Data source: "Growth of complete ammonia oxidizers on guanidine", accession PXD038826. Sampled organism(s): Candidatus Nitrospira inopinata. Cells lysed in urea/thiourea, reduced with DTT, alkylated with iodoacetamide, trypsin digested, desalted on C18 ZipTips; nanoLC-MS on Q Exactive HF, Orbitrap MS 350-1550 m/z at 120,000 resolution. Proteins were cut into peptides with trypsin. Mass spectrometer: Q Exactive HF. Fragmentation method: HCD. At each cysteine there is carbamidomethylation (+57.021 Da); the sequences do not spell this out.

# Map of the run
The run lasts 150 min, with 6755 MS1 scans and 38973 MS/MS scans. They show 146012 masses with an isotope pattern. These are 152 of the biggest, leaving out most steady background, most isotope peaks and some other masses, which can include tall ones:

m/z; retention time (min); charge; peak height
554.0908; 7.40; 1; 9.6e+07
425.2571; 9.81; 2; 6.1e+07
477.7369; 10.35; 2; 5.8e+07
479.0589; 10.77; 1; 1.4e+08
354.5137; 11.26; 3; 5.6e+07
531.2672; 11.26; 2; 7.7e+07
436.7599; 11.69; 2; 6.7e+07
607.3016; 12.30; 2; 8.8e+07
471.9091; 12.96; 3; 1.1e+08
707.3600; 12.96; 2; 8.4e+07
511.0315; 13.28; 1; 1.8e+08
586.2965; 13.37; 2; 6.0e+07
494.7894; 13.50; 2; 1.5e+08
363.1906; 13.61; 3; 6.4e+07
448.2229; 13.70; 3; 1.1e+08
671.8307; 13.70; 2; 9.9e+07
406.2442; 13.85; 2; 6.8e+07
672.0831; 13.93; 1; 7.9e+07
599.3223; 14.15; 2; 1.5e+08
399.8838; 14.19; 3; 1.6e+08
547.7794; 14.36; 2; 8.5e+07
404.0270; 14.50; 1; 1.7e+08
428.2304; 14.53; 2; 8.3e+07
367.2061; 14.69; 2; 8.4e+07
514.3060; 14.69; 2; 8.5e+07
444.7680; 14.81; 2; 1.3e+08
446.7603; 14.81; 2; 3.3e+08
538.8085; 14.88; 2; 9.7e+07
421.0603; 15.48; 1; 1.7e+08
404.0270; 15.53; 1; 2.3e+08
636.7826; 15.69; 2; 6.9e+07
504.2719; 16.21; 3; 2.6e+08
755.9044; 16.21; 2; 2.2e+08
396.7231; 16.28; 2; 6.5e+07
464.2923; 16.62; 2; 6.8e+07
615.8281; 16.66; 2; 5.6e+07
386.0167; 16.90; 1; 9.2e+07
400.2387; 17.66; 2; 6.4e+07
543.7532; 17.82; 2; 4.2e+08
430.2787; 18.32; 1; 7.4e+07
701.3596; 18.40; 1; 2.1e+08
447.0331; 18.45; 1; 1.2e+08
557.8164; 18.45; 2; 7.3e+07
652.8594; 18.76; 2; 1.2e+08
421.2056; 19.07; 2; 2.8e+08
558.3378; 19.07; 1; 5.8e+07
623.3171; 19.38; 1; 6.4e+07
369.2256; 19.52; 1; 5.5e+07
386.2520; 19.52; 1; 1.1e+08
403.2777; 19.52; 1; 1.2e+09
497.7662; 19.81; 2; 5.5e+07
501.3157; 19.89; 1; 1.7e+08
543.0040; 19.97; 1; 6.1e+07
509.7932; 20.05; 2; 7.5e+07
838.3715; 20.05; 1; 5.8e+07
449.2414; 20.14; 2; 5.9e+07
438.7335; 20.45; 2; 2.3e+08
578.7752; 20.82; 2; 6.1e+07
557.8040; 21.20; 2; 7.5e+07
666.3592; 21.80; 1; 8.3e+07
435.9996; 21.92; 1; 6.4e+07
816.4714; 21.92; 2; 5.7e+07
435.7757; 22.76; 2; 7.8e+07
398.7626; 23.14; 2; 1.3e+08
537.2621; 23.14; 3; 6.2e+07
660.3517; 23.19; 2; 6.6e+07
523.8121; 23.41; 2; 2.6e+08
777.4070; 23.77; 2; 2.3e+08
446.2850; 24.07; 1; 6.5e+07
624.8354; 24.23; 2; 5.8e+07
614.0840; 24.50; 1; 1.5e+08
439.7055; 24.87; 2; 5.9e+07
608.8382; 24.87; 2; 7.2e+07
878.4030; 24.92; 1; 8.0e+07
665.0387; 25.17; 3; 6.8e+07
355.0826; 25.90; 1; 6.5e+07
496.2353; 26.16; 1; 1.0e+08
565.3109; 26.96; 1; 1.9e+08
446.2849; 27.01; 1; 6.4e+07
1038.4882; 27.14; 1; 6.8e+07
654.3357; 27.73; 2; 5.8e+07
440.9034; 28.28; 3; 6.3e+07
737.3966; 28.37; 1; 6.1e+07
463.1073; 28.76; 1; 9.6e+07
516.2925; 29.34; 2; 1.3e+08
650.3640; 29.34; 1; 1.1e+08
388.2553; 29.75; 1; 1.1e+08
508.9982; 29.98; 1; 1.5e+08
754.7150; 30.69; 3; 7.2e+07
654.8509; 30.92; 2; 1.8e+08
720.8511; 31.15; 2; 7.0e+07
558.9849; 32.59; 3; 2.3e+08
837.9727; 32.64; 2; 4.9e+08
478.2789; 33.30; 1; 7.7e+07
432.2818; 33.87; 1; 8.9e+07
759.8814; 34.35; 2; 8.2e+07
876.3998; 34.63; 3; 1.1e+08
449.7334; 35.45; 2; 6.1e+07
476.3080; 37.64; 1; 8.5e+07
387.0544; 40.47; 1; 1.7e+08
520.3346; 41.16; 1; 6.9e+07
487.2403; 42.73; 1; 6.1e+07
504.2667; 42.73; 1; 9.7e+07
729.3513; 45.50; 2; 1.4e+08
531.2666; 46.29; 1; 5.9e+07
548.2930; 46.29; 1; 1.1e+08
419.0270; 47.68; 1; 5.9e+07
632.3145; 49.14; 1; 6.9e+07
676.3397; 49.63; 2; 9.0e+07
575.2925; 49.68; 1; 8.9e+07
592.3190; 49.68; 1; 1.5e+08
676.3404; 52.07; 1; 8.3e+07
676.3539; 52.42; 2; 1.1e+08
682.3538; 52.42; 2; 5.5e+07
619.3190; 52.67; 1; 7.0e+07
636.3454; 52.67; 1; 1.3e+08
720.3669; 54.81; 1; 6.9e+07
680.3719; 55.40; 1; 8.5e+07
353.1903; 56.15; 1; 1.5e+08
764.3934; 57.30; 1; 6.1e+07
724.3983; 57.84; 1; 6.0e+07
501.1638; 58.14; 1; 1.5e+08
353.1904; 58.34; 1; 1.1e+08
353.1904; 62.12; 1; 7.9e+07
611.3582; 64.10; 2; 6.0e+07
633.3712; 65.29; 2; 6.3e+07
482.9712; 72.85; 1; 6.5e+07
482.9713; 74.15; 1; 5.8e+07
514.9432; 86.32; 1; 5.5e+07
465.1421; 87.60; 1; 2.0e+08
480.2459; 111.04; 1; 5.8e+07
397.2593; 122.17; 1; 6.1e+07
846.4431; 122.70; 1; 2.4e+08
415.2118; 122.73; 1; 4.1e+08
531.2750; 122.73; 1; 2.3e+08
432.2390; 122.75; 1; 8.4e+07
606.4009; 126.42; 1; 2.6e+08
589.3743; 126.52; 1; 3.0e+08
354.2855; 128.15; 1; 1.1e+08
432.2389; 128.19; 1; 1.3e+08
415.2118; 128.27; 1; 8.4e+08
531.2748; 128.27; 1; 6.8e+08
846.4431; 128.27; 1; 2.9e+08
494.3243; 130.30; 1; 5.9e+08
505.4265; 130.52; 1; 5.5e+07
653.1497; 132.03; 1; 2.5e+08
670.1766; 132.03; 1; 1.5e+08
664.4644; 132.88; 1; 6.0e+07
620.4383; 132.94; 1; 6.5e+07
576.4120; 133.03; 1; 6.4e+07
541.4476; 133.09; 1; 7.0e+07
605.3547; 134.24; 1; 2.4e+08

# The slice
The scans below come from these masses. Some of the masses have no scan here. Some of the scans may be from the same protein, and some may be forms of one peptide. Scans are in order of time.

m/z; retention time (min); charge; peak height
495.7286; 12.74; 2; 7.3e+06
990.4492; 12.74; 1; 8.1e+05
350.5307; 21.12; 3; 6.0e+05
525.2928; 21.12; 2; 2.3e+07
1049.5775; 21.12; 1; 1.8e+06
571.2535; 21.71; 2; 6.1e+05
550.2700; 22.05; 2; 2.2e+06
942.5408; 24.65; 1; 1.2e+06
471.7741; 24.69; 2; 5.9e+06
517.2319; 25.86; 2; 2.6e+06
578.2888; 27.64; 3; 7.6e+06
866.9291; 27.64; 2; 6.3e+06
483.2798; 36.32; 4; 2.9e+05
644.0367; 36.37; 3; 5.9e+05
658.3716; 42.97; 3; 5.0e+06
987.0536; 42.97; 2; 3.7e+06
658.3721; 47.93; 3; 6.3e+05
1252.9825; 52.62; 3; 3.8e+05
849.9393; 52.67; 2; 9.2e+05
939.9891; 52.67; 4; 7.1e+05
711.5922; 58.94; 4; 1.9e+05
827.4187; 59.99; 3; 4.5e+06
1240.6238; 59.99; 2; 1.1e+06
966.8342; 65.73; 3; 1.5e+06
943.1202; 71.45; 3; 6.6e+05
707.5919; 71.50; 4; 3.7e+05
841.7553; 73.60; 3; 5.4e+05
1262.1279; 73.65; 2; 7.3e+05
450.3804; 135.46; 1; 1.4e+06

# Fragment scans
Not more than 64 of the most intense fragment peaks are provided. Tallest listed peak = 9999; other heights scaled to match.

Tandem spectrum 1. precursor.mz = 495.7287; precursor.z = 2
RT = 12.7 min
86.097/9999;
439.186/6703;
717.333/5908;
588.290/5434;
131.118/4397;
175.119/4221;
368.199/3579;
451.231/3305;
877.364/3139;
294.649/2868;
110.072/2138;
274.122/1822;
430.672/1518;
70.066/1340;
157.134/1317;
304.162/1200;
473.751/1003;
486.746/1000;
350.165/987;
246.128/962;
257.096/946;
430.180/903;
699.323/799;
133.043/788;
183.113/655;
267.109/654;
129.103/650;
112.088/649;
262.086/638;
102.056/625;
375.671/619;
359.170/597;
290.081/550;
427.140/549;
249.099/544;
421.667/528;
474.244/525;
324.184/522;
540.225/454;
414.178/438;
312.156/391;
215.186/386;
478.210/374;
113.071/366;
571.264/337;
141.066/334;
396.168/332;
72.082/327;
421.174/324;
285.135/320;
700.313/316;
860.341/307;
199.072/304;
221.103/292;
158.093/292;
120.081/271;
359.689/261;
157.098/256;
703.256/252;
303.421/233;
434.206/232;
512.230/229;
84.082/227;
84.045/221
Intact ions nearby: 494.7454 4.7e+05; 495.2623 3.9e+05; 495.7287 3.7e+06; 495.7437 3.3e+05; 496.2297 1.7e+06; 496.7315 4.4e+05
Peak annotations: y1 175.119, y2 304.162, y3 451.231, y4 588.290, y4²⁺ 294.649, y5 717.333, y5²⁺ 359.170, y6 877.364, y6²⁺ 439.186, b2 274.122, b4 540.225, y1-NH3 158.093, y3-NH3 434.206, y4-NH3 571.264, y5-H2O 699.323, y5-NH3 700.313, y5-H2O²⁺ 350.165, y6-NH3 860.341, y6-H2O²⁺ 430.180, y6-NH3²⁺ 430.672, a2 246.128, a4 512.230, int EH-H2O 249.099, int CE-CO 262.086, int EH 267.109, int HF 285.135, int CE 290.081, int EHF-H2O 396.168, int EHF 414.178, int CEH 427.140, Imm-E-H2O 84.045, Imm-L/I 86.097, Imm-E 102.056, Imm-H 110.072, Imm-R-NH3 112.088, Imm-F 120.081, Imm-C(cam) 133.043
Sequences that fit: {"LCEHFER": "99%"}
Source protein: Bacterioferritin (bfrA, A0A0S4KWQ3, Candidatus Nitrospira)

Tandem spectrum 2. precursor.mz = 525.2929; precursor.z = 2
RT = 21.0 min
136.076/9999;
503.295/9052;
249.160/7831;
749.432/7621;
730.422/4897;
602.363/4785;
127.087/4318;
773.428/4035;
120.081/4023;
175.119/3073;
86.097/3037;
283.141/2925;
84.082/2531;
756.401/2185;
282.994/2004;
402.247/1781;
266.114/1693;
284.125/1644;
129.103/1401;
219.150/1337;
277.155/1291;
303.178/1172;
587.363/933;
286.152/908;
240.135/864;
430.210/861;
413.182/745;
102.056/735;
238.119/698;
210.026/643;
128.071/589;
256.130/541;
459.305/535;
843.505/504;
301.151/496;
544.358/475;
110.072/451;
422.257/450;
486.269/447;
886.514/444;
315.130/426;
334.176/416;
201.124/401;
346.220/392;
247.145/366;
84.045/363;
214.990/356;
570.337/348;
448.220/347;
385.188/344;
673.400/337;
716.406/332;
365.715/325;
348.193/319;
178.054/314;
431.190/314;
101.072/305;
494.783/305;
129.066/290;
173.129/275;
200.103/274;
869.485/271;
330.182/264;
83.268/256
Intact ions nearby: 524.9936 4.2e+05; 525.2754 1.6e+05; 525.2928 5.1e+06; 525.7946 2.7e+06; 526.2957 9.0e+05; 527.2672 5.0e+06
Peak annotations: y1 175.119, y2 346.220, y3 459.305, y4 587.363, y5 716.406, y6 773.428, y7 886.514, b2 277.155, b3 334.176, y4-NH3 570.337, y6-NH3 756.401, y7-NH3 869.485, a2 249.160, int GEQ 315.130, Imm-E-H2O 84.045, Imm-L/I 86.097, Imm-Q 101.072, Imm-E 102.056, Imm-Y 136.076
Sequences that fit: {"YLGEQIK(+43.01)R": "90%"}
Source protein: Bacterioferritin (bfrA, A0A0S4KWQ3, Candidatus Nitrospira)

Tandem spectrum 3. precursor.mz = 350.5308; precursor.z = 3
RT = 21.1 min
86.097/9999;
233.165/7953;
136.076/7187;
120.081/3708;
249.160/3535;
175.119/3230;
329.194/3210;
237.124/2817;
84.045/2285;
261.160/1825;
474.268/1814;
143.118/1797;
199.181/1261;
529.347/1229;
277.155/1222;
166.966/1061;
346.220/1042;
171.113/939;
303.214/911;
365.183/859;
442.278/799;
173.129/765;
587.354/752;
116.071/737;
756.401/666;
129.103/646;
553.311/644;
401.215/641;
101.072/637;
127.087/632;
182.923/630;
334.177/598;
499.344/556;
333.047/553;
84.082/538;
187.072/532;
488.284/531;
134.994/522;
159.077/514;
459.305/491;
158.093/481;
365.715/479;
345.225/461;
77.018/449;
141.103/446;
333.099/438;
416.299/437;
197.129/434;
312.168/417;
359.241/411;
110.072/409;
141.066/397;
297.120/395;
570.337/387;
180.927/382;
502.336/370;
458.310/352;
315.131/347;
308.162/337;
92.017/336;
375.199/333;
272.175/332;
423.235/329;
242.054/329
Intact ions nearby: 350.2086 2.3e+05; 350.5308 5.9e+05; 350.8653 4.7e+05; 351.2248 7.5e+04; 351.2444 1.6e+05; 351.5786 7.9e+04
Same neutral mass as scan 2, in a different charge state and at about the same time. The peaks in common include scan 2's b2, b3, y1, y2 and y3.
Peak annotations: y1 175.119, y2 346.220, y3 459.305, b2 277.155, b3 334.177, y1-NH3 158.093, y2-NH3 329.194, y3-NH3 442.278, y4-NH3 570.337, y6-NH3 756.401, a2 249.160, int LG-CO 143.118, int GE-CO 159.077, int LG 171.113, int GE 187.072, int GEQ-H2O 297.120, int GEQ 315.131, Imm-E-H2O 84.045, Imm-L/I 86.097, Imm-Q 101.072, Imm-Y 136.076
Sequences that fit: {"YLGEQIK(+43.01)R": "90%"}
Source protein: Bacterioferritin (bfrA, A0A0S4KWQ3, Candidatus Nitrospira)

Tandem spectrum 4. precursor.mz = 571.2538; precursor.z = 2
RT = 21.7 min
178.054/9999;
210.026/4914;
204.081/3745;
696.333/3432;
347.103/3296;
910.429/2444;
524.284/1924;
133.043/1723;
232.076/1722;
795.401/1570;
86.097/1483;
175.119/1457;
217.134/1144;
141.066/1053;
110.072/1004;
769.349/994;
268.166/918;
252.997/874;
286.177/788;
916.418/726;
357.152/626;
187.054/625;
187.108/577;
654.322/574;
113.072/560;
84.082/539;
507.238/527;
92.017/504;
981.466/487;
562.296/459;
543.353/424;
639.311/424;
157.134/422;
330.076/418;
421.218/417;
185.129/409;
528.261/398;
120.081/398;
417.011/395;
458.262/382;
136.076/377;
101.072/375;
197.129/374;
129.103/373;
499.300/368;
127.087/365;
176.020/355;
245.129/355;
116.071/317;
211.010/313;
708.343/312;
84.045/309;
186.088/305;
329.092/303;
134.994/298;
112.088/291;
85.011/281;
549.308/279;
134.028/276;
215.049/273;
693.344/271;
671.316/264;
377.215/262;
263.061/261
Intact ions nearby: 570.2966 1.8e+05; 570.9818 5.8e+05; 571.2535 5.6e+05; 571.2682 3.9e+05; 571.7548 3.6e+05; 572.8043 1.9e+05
Peak annotations: y1 175.119, y3 377.215, y4 524.284, y5 639.311, y6 696.333, y7 795.401, y8 910.429, y9 981.466, b2 232.076, b3 347.103, b3-H2O 329.092, a1 133.043, a2 204.081, Imm-R-NH3 112.088, Imm-F 120.081
Sequences that fit: {"CADVGDFTTR": "99%"}
Source protein: Bacterioferritin (bfrA, A0A0S4KWQ3, Candidatus Nitrospira)

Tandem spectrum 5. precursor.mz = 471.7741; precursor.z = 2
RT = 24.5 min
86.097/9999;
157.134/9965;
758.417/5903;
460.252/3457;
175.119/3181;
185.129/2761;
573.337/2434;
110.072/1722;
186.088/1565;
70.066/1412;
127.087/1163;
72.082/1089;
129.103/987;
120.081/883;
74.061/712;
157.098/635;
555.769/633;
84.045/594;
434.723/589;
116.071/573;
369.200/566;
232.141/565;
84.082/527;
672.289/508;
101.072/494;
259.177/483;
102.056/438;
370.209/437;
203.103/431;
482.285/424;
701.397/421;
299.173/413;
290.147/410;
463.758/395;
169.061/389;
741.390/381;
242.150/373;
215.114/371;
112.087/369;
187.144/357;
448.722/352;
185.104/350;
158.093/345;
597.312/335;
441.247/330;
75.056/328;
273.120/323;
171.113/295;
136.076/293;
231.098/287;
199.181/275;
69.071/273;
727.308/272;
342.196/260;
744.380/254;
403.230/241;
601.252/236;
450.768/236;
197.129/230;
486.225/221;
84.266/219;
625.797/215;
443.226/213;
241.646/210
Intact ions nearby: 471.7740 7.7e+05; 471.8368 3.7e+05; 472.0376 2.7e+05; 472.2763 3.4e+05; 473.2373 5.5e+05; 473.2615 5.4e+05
Peak annotations: y1 175.119, y2 290.147, y3 403.230, y4 460.252, y5 573.337, y6 701.397, y7 758.417, b2 185.129, b3 242.150, b4 370.209, y1-NH3 158.093, y2-NH3 273.120, y4-NH3 443.226, y6-H2O²⁺ 342.196, y7-NH3 741.390, a2 157.134, int IG 171.113, int GQ 186.088, int IGQ 299.173, Imm-Q-NH3 84.045, Imm-L/I 86.097, Imm-Q 101.072, Imm-R-NH3 112.087
Sequences that fit: {"AIGQIGLDR": "99%"}
Source protein: Bacterioferritin (bfrA, A0A0S4KWQ3, Candidatus Nitrospira)
Likely co-fragmented peptide: INRNSSSHVDASLTEFDLHGR [z=5] - y2 232.141, y3 369.200, y4 482.285, y5 597.312, y6 744.380

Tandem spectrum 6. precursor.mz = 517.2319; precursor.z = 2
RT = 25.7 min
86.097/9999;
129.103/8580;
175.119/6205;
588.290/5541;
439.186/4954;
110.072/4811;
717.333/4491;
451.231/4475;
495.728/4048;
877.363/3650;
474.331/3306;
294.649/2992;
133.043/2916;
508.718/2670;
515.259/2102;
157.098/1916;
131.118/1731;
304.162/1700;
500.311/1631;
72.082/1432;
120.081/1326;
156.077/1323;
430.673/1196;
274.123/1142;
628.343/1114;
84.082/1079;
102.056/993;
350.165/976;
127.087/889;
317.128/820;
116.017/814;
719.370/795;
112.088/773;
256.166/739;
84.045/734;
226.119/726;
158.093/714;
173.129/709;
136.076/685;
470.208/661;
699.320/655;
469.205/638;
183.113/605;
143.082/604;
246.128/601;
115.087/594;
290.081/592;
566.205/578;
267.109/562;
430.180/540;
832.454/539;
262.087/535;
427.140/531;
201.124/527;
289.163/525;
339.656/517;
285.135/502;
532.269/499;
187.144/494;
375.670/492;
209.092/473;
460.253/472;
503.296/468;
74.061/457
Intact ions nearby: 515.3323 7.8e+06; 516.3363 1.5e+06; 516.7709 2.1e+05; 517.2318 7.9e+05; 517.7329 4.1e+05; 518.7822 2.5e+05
Compared with scan 1, the neutral mass is about 43.01 Da heavier. The peaks in common include that scan's y1, y2, y3, y4, y4²⁺, y5, y6 and y6²⁺. Moved by the same mass: scan 1's b2 to 317.128.
Peak annotations: y1 175.119, y2 304.162, y3 451.231, y4 588.290, y4²⁺ 294.649, y5 717.333, y6 877.363, y6²⁺ 439.186, b1 157.098, b2 317.128, y1-NH3 158.093, y5-H2O 699.320, y5-H2O²⁺ 350.165, y6-NH3²⁺ 430.673, a1 129.103, prec-NH3²⁺ 508.718, int CE-CO 262.087, int EH 267.109, int HF 285.135, int CE 290.081, int CEH 427.140, Imm-E-H2O 84.045, Imm-L/I 86.097, Imm-E 102.056, Imm-H 110.072, Imm-R-NH3 112.088, Imm-F 120.081, Imm-C(cam) 133.043
Sequences that fit: {"(+43.01)-LCEHFER": "90%"}
Source protein: Bacterioferritin (bfrA, A0A0S4KWQ3, Candidatus Nitrospira)

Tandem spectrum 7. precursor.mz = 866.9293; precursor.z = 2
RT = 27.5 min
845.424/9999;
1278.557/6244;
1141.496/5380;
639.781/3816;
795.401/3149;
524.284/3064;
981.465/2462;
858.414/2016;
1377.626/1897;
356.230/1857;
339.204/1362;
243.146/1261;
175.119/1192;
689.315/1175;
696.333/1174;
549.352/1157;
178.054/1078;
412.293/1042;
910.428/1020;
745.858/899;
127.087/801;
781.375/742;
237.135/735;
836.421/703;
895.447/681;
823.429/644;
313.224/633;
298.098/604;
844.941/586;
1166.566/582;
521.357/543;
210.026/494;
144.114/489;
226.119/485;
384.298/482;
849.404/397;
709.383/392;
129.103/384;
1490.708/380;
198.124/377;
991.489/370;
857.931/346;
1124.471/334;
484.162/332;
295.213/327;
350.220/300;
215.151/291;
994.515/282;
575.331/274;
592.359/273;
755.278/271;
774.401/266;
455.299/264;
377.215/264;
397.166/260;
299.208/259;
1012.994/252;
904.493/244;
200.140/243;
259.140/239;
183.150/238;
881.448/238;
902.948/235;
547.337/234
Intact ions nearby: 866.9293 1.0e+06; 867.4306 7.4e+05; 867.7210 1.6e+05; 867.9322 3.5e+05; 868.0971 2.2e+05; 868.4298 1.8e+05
Compared with scan 4, this peptide measures about 591.35 Da heavier. The peaks in common include scan 4's y1, y3, y4, y6, y7, y8 and y9. Moved by the same mass: that scan's b2 to 823.429 (b7 here).
Peak annotations: y1 175.119, y3 377.215, y4 524.284, y6 696.333, y7 795.401, y8 910.428, y9 981.465, y10 1141.496, y11 1278.557, y11²⁺ 639.781, y12 1377.626, y12²⁺ 689.315, y13 1490.708, y13²⁺ 745.858, y14²⁺ 781.375, b2 243.146, b3 356.230, b4 455.299, b5 592.359, b7 823.429, y2-NH3 259.140, y10-NH3 1124.471, b2-NH3 226.119, b3-NH3 339.204, b5-NH3 575.331, a1 144.114, a2 215.151, prec-NH3²⁺ 858.414, int VH 237.135, int HC 298.098, int IVH 350.220, int VHC 397.166, int HCAD 484.162
Sequences that fit: {"K(+43.01)AIVHCADVGDFTTR": "85%"}
Source protein: Bacterioferritin (bfrA, A0A0S4KWQ3, Candidatus Nitrospira)

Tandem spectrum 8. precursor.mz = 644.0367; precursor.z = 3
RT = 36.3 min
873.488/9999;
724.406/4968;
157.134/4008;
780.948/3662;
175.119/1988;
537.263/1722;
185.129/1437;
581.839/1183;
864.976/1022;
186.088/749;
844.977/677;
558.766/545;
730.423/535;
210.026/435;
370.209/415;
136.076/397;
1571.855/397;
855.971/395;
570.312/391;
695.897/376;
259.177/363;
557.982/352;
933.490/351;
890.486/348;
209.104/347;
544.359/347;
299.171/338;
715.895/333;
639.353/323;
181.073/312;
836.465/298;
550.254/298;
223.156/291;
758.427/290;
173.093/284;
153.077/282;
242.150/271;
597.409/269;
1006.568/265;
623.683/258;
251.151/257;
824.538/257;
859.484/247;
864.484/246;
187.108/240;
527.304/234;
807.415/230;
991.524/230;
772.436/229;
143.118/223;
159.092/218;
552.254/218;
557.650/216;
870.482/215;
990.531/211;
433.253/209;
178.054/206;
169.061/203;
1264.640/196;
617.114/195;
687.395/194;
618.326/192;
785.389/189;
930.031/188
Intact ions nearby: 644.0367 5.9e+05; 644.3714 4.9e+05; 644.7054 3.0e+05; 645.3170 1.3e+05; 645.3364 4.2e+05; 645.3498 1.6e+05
Relative to scan 5, the neutral mass is about 987.55 Da heavier. Recurring here: that scan's b2, b3, b4 and y1.
Peak annotations: y1 175.119, y4 544.359, y6 730.423, y8 1006.568, y9²⁺ 581.839, y10²⁺ 639.353, y11²⁺ 695.897, y12²⁺ 724.406, y13²⁺ 780.948, y14²⁺ 844.977, y15²⁺ 873.488, y16²⁺ 930.031, b2 185.129, b3 242.150, b4 370.209, y12-NH3²⁺ 715.895, y13-NH3²⁺ 772.436, y14-NH3²⁺ 836.465, y15-H2O²⁺ 864.484, y15-NH3²⁺ 864.976, a2 157.134, int GQ 186.088, int IGQ 299.171, Imm-Y 136.076
Sequences that fit: {"AIGQIGLDRYLGEQIKR": "99%"}
Source protein: Bacterioferritin (bfrA, A0A0S4KWQ3, Candidatus Nitrospira)

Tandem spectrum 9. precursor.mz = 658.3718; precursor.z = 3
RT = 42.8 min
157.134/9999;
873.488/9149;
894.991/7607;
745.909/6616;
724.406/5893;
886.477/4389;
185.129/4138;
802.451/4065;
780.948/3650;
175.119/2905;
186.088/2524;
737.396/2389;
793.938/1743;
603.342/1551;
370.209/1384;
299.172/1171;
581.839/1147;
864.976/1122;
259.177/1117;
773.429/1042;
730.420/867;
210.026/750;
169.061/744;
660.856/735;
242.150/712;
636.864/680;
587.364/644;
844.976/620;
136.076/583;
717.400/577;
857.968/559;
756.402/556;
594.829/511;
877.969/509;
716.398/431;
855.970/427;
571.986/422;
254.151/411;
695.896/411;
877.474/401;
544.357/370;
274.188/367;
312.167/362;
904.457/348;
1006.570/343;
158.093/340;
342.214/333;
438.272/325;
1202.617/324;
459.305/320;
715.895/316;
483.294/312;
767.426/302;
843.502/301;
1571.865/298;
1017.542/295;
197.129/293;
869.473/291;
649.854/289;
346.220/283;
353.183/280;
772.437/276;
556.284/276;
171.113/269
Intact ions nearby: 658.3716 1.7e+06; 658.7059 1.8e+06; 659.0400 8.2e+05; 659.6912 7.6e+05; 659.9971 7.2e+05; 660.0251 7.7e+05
Compared with scan 8, this peptide measures about 43.01 Da heavier. Recurring here: scan 8's b2, b3, b4 and y1. Moved by the same mass, divided by the ion's charge: that scan's y4 to 587.364, y6 to 773.429, y9²⁺ to 603.342, y10²⁺ to 660.856, y11²⁺ to 717.400.
Peak annotations: y1 175.119, y2 346.220, y3 459.305, y4 587.364, y6 773.429, y9²⁺ 603.342, y10²⁺ 660.856, y11²⁺ 717.400, y12²⁺ 745.909, y13²⁺ 802.451, y15²⁺ 894.991, b2 185.129, b3 242.150, b4 370.209, b5 483.294, y1-NH3 158.093, y6-NH3 756.402, y9-NH3²⁺ 594.829, y12-NH3²⁺ 737.396, y13-NH3²⁺ 793.938, y14-NH3²⁺ 857.968, y15-NH3²⁺ 886.477, b4-NH3 353.183, a2 157.134, a4 342.214, int IG 171.113, int GQ 186.088, int IGQ 299.172, Imm-Y 136.076
Sequences that fit: {"AIGQIGLDRYLGEQIK(+43.01)R": "90%"}
Source protein: Bacterioferritin (bfrA, A0A0S4KWQ3, Candidatus Nitrospira)

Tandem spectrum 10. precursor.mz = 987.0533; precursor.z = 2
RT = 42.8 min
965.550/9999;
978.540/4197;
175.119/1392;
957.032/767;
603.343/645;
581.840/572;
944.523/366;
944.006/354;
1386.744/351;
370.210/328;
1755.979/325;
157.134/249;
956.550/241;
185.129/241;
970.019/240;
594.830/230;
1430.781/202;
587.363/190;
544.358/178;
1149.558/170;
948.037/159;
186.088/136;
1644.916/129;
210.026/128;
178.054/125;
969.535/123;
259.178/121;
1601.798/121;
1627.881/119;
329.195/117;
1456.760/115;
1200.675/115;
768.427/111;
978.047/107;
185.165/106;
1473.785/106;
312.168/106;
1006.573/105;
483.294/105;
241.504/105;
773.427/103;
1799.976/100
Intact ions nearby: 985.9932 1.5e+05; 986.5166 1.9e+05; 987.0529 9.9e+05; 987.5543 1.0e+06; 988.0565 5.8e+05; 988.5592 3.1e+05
Same neutral mass as scan 9, at another charge and at about the same time. The peaks in common include scan 9's b2, b4, b5, y1, y4, y6 and y9²⁺.
Peak annotations: y1 175.119, y4 587.363, y6 773.427, y9²⁺ 603.343, b2 185.129, b4 370.210, b5 483.294, b8 768.427, b11 1200.675, b13 1386.744, b15 1627.881, y2-NH3 329.195, y9-NH3²⁺ 594.830, y12-NH3 1473.785, a2 157.134, prec-H2O²⁺ 978.047, prec-NH3²⁺ 978.540
Sequences that fit: {"AIGQIGLDRYLGEQIK(+43.01)R": "90%"}
Source protein: Bacterioferritin (bfrA, A0A0S4KWQ3, Candidatus Nitrospira)

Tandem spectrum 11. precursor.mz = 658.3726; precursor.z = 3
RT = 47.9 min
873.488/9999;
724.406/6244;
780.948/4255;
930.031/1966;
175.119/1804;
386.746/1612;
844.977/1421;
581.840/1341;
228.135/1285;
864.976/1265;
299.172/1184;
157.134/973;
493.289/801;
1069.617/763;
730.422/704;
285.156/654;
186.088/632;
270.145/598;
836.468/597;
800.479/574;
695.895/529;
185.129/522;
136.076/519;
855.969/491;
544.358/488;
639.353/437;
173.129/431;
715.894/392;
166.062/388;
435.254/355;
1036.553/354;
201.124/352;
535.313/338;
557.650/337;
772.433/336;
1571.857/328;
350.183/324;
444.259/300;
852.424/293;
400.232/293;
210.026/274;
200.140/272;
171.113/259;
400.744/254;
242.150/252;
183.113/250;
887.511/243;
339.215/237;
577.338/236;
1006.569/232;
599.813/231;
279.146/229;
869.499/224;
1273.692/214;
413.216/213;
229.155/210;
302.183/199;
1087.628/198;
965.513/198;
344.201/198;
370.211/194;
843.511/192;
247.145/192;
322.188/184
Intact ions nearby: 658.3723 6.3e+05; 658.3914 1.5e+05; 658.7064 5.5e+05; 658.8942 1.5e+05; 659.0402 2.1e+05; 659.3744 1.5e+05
Against scan 8, the neutral mass is about 43.01 Da heavier. Shared peaks include scan 8's y9²⁺, y10²⁺, y11²⁺, y12²⁺, y13²⁺, y14²⁺, y15²⁺ and y16²⁺. Moved by the same mass: scan 8's b2 to 228.135, b3 to 285.156, b4 to 413.216.
Peak annotations: y1 175.119, y4 544.358, y6 730.422, y7 843.511, y8 1006.569, y9²⁺ 581.840, y10²⁺ 639.353, y11²⁺ 695.895, y12²⁺ 724.406, y13²⁺ 780.948, y14²⁺ 844.977, y15²⁺ 873.488, y16²⁺ 930.031, b2 228.135, b3 285.156, b4 413.216, y12-NH3²⁺ 715.894, y13-NH3²⁺ 772.433, y14-NH3²⁺ 836.468, y15-NH3²⁺ 864.976, a2 200.140, int IG 171.113, int GQ 186.088, int QI 242.150, int IGQ 299.172, Imm-Y 136.076
Sequences that fit: {"(+43.01)-AIGQIGLDRYLGEQIKR": "85%"}
Source protein: Bacterioferritin (bfrA, A0A0S4KWQ3, Candidatus Nitrospira)

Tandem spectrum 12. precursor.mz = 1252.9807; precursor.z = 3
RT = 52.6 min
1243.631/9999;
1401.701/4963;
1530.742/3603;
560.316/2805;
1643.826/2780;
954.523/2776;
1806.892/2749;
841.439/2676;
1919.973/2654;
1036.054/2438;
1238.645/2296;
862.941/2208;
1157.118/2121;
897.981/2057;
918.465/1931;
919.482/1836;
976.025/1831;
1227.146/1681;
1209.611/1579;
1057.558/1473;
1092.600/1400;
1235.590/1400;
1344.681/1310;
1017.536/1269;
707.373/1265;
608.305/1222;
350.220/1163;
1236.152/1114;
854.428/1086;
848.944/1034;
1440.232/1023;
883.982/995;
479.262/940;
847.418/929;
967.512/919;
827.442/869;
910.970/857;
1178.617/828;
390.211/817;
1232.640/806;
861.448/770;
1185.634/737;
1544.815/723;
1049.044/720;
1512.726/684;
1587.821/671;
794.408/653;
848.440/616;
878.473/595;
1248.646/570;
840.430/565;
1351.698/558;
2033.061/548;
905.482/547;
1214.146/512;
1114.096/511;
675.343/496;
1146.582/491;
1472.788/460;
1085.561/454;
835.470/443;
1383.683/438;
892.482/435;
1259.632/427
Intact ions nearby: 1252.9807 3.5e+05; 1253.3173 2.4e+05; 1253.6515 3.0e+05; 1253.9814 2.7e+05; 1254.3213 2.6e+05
Peak annotations: y4 390.211, y6 560.316, y7 675.343, y9 861.448, y10 918.465, y11 1017.536, y12 1146.582, y13 1243.631, y14 1344.681, y15 1401.701, y16 1530.742, y17 1643.826, y18 1806.892, y19 1919.973, y20 2033.061, y21²⁺ 1085.561, y28²⁺ 1440.232, b3 350.220, b4 479.262, b5 608.305, b6 707.373, b7 878.473, b13 1472.788, b14 1587.821, b14²⁺ 794.408, b15²⁺ 862.941, b16²⁺ 919.482, b17²⁺ 976.025, b18²⁺ 1057.558, b19²⁺ 1114.096, b20²⁺ 1178.617, y15-H2O 1383.683, y16-H2O 1512.726, b15-NH3²⁺ 854.428, b16-NH3²⁺ 910.970, b17-NH3²⁺ 967.512, b18-NH3²⁺ 1049.044, b22-H2O²⁺ 1248.646
Sequences that fit: {"LVHEEVK(+43.01)HSSGLLDHILYLEGTPEVGSVDAVASGR": "85%"}
Source protein: Bacterioferritin (bfrA, A0A0S4KWQ3, Candidatus Nitrospira)

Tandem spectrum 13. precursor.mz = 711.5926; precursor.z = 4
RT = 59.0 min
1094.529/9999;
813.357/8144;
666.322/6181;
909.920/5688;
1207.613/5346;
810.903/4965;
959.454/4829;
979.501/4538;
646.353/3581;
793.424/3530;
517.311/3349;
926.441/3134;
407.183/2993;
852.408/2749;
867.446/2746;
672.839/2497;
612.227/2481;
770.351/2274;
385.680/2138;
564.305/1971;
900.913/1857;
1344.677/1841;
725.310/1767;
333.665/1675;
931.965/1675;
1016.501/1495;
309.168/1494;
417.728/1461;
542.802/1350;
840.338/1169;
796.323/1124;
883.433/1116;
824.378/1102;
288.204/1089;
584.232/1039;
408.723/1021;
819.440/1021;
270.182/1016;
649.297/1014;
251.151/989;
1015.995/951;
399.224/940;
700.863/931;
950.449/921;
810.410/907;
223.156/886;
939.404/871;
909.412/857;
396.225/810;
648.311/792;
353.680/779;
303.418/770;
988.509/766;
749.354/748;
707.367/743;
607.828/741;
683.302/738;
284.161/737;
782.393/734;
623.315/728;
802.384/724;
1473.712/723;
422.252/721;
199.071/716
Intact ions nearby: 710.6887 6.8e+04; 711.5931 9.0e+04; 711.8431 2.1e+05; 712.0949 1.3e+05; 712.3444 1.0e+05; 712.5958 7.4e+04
Peak annotations: y2 288.204, y4 517.311, y5 646.353, y6 793.424, y7 979.501, y8 1094.529, y9 1207.613, y10 1344.677, y10²⁺ 672.839, y11 1473.712, y13²⁺ 852.408, y14²⁺ 909.920, y15²⁺ 959.454, y16²⁺ 1015.995, b2 309.168, b3 422.252, b5 666.322, b5²⁺ 333.665, b6 813.357, b6²⁺ 407.183, b7 926.441, y14-H2O²⁺ 900.913, y15-H2O²⁺ 950.449, b5-H2O 648.311, b5-NH3 649.297, b6-CH4SO 749.354, b6-NH3 796.323, b7-NH3 909.412, int HI-CO 223.156, int HI 251.151, y16²⁺ iso1 1016.501
Sequences that fit: {"HK(+43.01)LEDM(+15.99)IVDTEEHIDWFETQLR": "80%", "(+43.01)-HKLEDM(+15.99)IVDTEEHIDWFETQLR": "5%"}
The doubt is over which residue is modified.
Source protein: Bacterioferritin (bfrA, A0A0S4KWQ3, Candidatus Nitrospira)

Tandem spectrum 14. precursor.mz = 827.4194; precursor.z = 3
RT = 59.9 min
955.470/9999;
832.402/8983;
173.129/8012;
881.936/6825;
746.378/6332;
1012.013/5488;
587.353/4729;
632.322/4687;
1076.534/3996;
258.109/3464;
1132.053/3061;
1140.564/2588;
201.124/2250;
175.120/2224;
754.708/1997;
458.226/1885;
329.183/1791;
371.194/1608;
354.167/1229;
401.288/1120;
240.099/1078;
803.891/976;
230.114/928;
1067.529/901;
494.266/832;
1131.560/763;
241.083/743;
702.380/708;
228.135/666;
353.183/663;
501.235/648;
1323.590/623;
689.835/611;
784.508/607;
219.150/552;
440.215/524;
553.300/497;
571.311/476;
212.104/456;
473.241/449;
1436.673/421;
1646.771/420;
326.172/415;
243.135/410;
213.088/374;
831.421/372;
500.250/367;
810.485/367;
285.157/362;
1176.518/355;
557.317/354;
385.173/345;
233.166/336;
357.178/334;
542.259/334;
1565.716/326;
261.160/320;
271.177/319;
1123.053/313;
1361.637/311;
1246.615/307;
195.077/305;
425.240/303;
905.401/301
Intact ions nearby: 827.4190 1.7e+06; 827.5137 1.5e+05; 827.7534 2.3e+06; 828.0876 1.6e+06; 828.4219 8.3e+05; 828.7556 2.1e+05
Peak annotations: y1 175.120, y3 401.288, y5 587.353, y6 702.380, y7 831.421, y8²⁺ 494.266, y10²⁺ 632.322, y11²⁺ 689.835, y12²⁺ 746.378, y13²⁺ 803.891, y14²⁺ 832.402, y15²⁺ 881.936, y16²⁺ 955.470, y17²⁺ 1012.013, y18²⁺ 1076.534, y19²⁺ 1140.564, b2 201.124, b3 329.183, b4 458.226, b5 571.311, y2-NH3 271.177, y10-NH3 1246.615, y11-NH3 1361.637, y14-NH3 1646.771, y18-H2O²⁺ 1067.529, y19-H2O²⁺ 1131.560, y19-NH3²⁺ 1132.053, b4-H2O 440.215, b5-H2O 553.300, a2 173.129, int VQ 228.135, int QE-CO 230.114, int LF-CO 233.166, int QE-H2O 240.099, int EL 243.135, int QE 258.109, int LF 261.160, int QEL-H2O 353.183, int VQE 357.178, int QEL 371.194
Sequences that fit: {"TVQELFVGDLDFEREDGELLR": "99%"}
Source protein: Bacterioferritin (bfrA, A0A0S4KWQ3, Candidatus Nitrospira)

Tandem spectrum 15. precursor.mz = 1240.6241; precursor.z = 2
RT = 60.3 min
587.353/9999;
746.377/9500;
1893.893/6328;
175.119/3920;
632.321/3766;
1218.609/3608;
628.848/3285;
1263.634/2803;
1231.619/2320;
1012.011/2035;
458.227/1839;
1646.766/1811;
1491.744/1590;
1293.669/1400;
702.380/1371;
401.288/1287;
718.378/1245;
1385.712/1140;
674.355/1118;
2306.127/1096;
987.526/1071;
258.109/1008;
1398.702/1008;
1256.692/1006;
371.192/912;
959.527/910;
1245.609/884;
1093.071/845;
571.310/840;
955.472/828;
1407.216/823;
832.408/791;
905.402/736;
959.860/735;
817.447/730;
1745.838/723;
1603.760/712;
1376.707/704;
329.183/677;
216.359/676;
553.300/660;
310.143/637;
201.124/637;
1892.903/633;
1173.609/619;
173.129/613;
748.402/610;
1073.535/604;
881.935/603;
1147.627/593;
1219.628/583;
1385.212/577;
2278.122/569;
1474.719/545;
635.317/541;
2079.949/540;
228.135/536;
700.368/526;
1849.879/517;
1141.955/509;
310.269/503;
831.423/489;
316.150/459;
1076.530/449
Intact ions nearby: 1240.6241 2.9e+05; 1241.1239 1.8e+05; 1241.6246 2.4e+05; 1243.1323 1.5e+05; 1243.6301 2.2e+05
The same neutral mass as scan 14, at another charge and at about the same time. The peaks in common include that scan's y7, y10²⁺, y12²⁺, y14²⁺, y15²⁺, y16²⁺, y17²⁺ and y18²⁺.
Peak annotations: y1 175.119, y3 401.288, y5 587.353, y6 702.380, y7 831.423, y8 987.526, y10 1263.634, y10²⁺ 632.321, y12 1491.744, y12²⁺ 746.377, y14²⁺ 832.408, y15²⁺ 881.935, y16²⁺ 955.472, y17²⁺ 1012.011, y18²⁺ 1076.530, b2 201.124, b3 329.183, b4 458.227, b5 571.310, b6 718.378, b7 817.447, b16 1893.893, b18 2079.949, b20 2306.127, y12-NH3 1474.719, y14-NH3 1646.766, y15-NH3 1745.838, y16-NH3 1892.903, b5-H2O 553.300, b6-H2O 700.368, a2 173.129, a20 2278.122, prec-H2O²⁺ 1231.619, int VQ 228.135, int QE 258.109, int QEL 371.192
Sequences that fit: {"TVQELFVGDLDFEREDGELLR": "99%"}
Source protein: Bacterioferritin (bfrA, A0A0S4KWQ3, Candidatus Nitrospira)

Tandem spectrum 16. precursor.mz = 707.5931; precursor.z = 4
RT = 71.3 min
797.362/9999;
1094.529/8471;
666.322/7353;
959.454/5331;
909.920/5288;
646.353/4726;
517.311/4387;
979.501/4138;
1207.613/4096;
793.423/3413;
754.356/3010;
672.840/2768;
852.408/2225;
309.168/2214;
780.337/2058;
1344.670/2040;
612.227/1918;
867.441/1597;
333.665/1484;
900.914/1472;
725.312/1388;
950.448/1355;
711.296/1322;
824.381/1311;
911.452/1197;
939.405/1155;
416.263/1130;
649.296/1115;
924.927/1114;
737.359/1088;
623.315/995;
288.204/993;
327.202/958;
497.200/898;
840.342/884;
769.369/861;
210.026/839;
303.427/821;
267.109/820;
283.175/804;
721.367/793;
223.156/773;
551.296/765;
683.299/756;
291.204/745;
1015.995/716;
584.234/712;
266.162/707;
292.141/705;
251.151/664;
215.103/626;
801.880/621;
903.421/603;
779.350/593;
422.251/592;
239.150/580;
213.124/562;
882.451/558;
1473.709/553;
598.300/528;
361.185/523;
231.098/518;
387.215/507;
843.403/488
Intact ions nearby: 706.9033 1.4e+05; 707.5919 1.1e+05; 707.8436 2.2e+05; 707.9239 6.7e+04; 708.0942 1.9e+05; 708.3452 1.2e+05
Peak annotations: y2 288.204, y3 416.263, y4 517.311, y5 646.353, y6 793.423, y7 979.501, y8 1094.529, y9 1207.613, y10 1344.670, y10²⁺ 672.840, y11 1473.709, y11²⁺ 737.359, y12²⁺ 801.880, y13²⁺ 852.408, y14²⁺ 909.920, y15²⁺ 959.454, y16²⁺ 1015.995, b2 309.168, b3 422.251, b4 551.296, b5 666.322, b5²⁺ 333.665, b6 797.362, b15²⁺ 924.927, y13-H2O²⁺ 843.403, y14-H2O²⁺ 900.914, y15-H2O²⁺ 950.448, b2-NH3 292.141, b5-NH3 649.296, b6-H2O 779.350, b6-NH3 780.337, a6 769.369, int VD 215.103, int HI-CO 223.156, int TE 231.098, int HI 251.151, int EH 267.109, int TEEH 497.200
Sequences that fit: {"HK(+43.01)LEDMIVDTEEHIDWFETQLR": "75%", "(+43.01)-HKLEDMIVDTEEHIDWFETQLR": "15%"}
The doubt is over which residue is modified.
Source protein: Bacterioferritin (bfrA, A0A0S4KWQ3, Candidatus Nitrospira)

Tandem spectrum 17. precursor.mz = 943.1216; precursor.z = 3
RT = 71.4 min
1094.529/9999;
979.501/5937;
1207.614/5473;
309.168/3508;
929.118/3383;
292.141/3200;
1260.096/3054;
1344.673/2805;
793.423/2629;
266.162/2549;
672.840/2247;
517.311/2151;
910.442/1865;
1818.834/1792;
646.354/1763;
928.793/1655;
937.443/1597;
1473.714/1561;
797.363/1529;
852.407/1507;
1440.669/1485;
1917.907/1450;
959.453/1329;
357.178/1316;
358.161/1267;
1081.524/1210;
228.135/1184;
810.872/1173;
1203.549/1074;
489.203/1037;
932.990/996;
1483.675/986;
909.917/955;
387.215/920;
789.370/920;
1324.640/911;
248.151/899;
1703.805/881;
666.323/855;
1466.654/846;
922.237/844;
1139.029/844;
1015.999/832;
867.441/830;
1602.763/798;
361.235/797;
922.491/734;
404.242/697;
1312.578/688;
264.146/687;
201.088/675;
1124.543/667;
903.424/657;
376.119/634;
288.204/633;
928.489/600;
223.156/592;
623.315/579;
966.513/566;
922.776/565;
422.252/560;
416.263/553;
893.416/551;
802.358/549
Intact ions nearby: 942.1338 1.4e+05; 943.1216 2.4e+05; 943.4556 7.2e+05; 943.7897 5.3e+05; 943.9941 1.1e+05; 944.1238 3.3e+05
Peak annotations: y2 288.204, y3 416.263, y4 517.311, y5 646.354, y6 793.423, y7 979.501, y8 1094.529, y9 1207.614, y10 1344.673, y10²⁺ 672.840, y11 1473.714, y12 1602.763, y13 1703.805, y13²⁺ 852.407, y14 1818.834, y14²⁺ 909.917, y15 1917.907, y15²⁺ 959.453, y16²⁺ 1015.999, y17²⁺ 1081.524, y18²⁺ 1139.029, y19²⁺ 1203.549, y20²⁺ 1260.096, b2 309.168, b3 422.252, b5 666.323, b6 797.363, b7 910.442, b9 1124.543, b12 1483.675, b13²⁺ 810.872, b2-NH3 292.141, b3-H2O 404.242, b7-NH3 893.416, b12-NH3 1466.654, b13-NH3²⁺ 802.358, prec-NH3³⁺ 937.443, int LED 358.161, int EDM 376.119, int LEDM 489.203
Sequences that fit: {"HK(+43.01)LEDMIVDTEEHIDWFETQLR": "85%"}
Source protein: Bacterioferritin (bfrA, A0A0S4KWQ3, Candidatus Nitrospira)

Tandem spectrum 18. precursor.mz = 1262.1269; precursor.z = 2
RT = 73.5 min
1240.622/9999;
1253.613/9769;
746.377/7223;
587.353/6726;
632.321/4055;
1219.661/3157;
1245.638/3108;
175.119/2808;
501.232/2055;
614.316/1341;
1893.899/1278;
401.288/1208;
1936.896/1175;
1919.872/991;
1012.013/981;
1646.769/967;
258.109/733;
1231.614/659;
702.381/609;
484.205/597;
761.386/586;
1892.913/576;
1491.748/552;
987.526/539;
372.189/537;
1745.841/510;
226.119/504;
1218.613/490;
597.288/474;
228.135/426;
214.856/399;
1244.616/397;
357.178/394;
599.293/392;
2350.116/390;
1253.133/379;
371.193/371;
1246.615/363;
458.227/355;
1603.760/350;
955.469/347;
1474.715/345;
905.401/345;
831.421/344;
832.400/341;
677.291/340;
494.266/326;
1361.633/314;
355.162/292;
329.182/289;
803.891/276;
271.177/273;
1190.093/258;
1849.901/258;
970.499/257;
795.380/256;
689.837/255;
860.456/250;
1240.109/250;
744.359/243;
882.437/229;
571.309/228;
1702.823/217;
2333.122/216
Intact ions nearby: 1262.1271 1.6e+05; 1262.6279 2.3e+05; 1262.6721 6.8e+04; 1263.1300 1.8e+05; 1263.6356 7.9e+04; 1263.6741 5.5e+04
Relative to scan 14, the neutral mass is about 43.00 Da heavier. Shared peaks include that scan's y7, y10²⁺, y11²⁺, y12²⁺, y13²⁺, y14²⁺, y16²⁺ and y17²⁺. Moved by the same mass: scan 14's b3 to 372.189, b4 to 501.232, b5 to 614.316.
Peak annotations: y1 175.119, y3 401.288, y5 587.353, y6 702.381, y7 831.421, y8 987.526, y10²⁺ 632.321, y11²⁺ 689.837, y12 1491.748, y12²⁺ 746.377, y13²⁺ 803.891, y14²⁺ 832.400, y16²⁺ 955.469, y17²⁺ 1012.013, y20²⁺ 1190.093, b3 372.189, b4 501.232, b5 614.316, b6 761.386, b7 860.456, b16 1936.896, y2-NH3 271.177, y8-NH3 970.499, y10-NH3 1246.615, y11-NH3 1361.633, y12-NH3 1474.715, y13-NH3²⁺ 795.380, y14-NH3 1646.769, y15-NH3 1745.841, y16-NH3 1892.913, b2-H2O 226.119, b3-NH3 355.162, b4-NH3 484.205, b5-NH3 597.288, b6-NH3 744.359, b16-NH3 1919.872, prec-NH3²⁺ 1253.613, int VQ 228.135, int QE 258.109, int VQE 357.178, int QEL 371.193
Sequences that fit: {"(+43.01)-TVQELFVGDLDFEREDGELLR": "85%"}
Source protein: Bacterioferritin (bfrA, A0A0S4KWQ3, Candidatus Nitrospira)

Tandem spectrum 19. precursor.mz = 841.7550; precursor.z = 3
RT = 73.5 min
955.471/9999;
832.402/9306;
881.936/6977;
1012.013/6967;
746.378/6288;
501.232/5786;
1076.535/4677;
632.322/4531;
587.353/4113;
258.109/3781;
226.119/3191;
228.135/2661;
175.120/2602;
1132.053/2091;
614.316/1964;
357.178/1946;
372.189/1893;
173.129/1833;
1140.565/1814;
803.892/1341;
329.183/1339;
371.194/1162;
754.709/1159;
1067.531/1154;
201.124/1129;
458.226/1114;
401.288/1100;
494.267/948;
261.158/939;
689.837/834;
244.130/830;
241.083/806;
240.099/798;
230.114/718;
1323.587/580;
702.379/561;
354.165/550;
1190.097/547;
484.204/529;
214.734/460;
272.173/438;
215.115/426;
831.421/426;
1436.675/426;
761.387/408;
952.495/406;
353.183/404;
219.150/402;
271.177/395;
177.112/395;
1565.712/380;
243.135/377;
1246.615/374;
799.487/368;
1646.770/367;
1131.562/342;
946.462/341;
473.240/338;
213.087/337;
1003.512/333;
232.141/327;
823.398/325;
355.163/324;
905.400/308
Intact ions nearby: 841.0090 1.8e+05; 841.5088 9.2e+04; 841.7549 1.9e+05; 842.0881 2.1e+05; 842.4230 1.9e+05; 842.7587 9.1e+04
The same neutral mass as scan 18, in a different charge state and at about the same time. Recurring here: scan 18's y10²⁺, y11²⁺, y12²⁺, y13²⁺, y14²⁺, y16²⁺, y17²⁺ and y20²⁺.
Peak annotations: y1 175.120, y3 401.288, y5 587.353, y6 702.379, y7 831.421, y8²⁺ 494.267, y10²⁺ 632.322, y11²⁺ 689.837, y12²⁺ 746.378, y13²⁺ 803.892, y14²⁺ 832.402, y15²⁺ 881.936, y16²⁺ 955.471, y17²⁺ 1012.013, y18²⁺ 1076.535, y19²⁺ 1140.565, y20²⁺ 1190.097, b2 244.130, b3 372.189, b4 501.232, b5 614.316, b6 761.387, y2-NH3 271.177, y10-NH3 1246.615, y14-NH3 1646.770, y14-H2O²⁺ 823.398, y16-H2O²⁺ 946.462, y18-H2O²⁺ 1067.531, y19-H2O²⁺ 1131.562, y19-NH3²⁺ 1132.053, b2-H2O 226.119, b3-NH3 355.163, b4-NH3 484.204, a4 473.240, int VQ 228.135, int QE-CO 230.114, int QE-H2O 240.099, int EL 243.135, int QE 258.109, int QEL-H2O 353.183, int VQE 357.178, int QEL 371.194
Sequences that fit: {"(+43.01)-TVQELFVGDLDFEREDGELLR": "90%"}
Source protein: Bacterioferritin (bfrA, A0A0S4KWQ3, Candidatus Nitrospira)

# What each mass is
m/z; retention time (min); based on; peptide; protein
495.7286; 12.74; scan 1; LCEHFER; bfrA
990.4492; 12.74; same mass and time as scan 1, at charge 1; LCEHFER; bfrA
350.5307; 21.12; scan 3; YLGEQIK(+43.01)R; bfrA
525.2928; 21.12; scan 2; YLGEQIK(+43.01)R; bfrA
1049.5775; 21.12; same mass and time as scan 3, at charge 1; YLGEQIK(+43.01)R; bfrA
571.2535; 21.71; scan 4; CADVGDFTTR; bfrA
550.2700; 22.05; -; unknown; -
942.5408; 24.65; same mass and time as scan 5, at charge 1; AIGQIGLDR; bfrA
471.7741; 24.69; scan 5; AIGQIGLDR; bfrA
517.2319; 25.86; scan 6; (+43.01)-LCEHFER; bfrA
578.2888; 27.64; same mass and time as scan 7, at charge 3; K(+43.01)AIVHCADVGDFTTR; bfrA
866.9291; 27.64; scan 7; K(+43.01)AIVHCADVGDFTTR; bfrA
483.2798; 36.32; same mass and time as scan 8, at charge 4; AIGQIGLDRYLGEQIKR; bfrA
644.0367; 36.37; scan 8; AIGQIGLDRYLGEQIKR; bfrA
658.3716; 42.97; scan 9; AIGQIGLDRYLGEQIK(+43.01)R; bfrA
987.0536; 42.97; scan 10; AIGQIGLDRYLGEQIK(+43.01)R; bfrA
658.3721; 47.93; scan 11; (+43.01)-AIGQIGLDRYLGEQIKR; bfrA
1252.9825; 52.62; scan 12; LVHEEVK(+43.01)HSSGLLDHILYLEGTPEVGSVDAVASGR; bfrA
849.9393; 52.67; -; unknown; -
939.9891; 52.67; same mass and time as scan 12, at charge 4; LVHEEVK(+43.01)HSSGLLDHILYLEGTPEVGSVDAVASGR; bfrA
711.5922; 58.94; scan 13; HK(+43.01)LEDM(+15.99)IVDTEEHIDWFETQLR (site uncertain); bfrA
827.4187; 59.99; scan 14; TVQELFVGDLDFEREDGELLR; bfrA
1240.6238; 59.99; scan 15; TVQELFVGDLDFEREDGELLR; bfrA
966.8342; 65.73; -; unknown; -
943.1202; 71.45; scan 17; HK(+43.01)LEDMIVDTEEHIDWFETQLR; bfrA
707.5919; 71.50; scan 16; HK(+43.01)LEDMIVDTEEHIDWFETQLR (site uncertain); bfrA
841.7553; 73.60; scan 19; (+43.01)-TVQELFVGDLDFEREDGELLR; bfrA
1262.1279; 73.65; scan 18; (+43.01)-TVQELFVGDLDFEREDGELLR; bfrA
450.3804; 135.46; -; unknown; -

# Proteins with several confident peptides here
- Scans 1, 2, 3, 4, 5, 6, 7, 8, 9, 10, 11, 12, 13, 14, 15, 16, 17, 18 and 19: 9 peptides of Bacterioferritin (bfrA, A0A0S4KWQ3, Candidatus Nitrospira). These scans cover residues 40-156 of its 156 residues.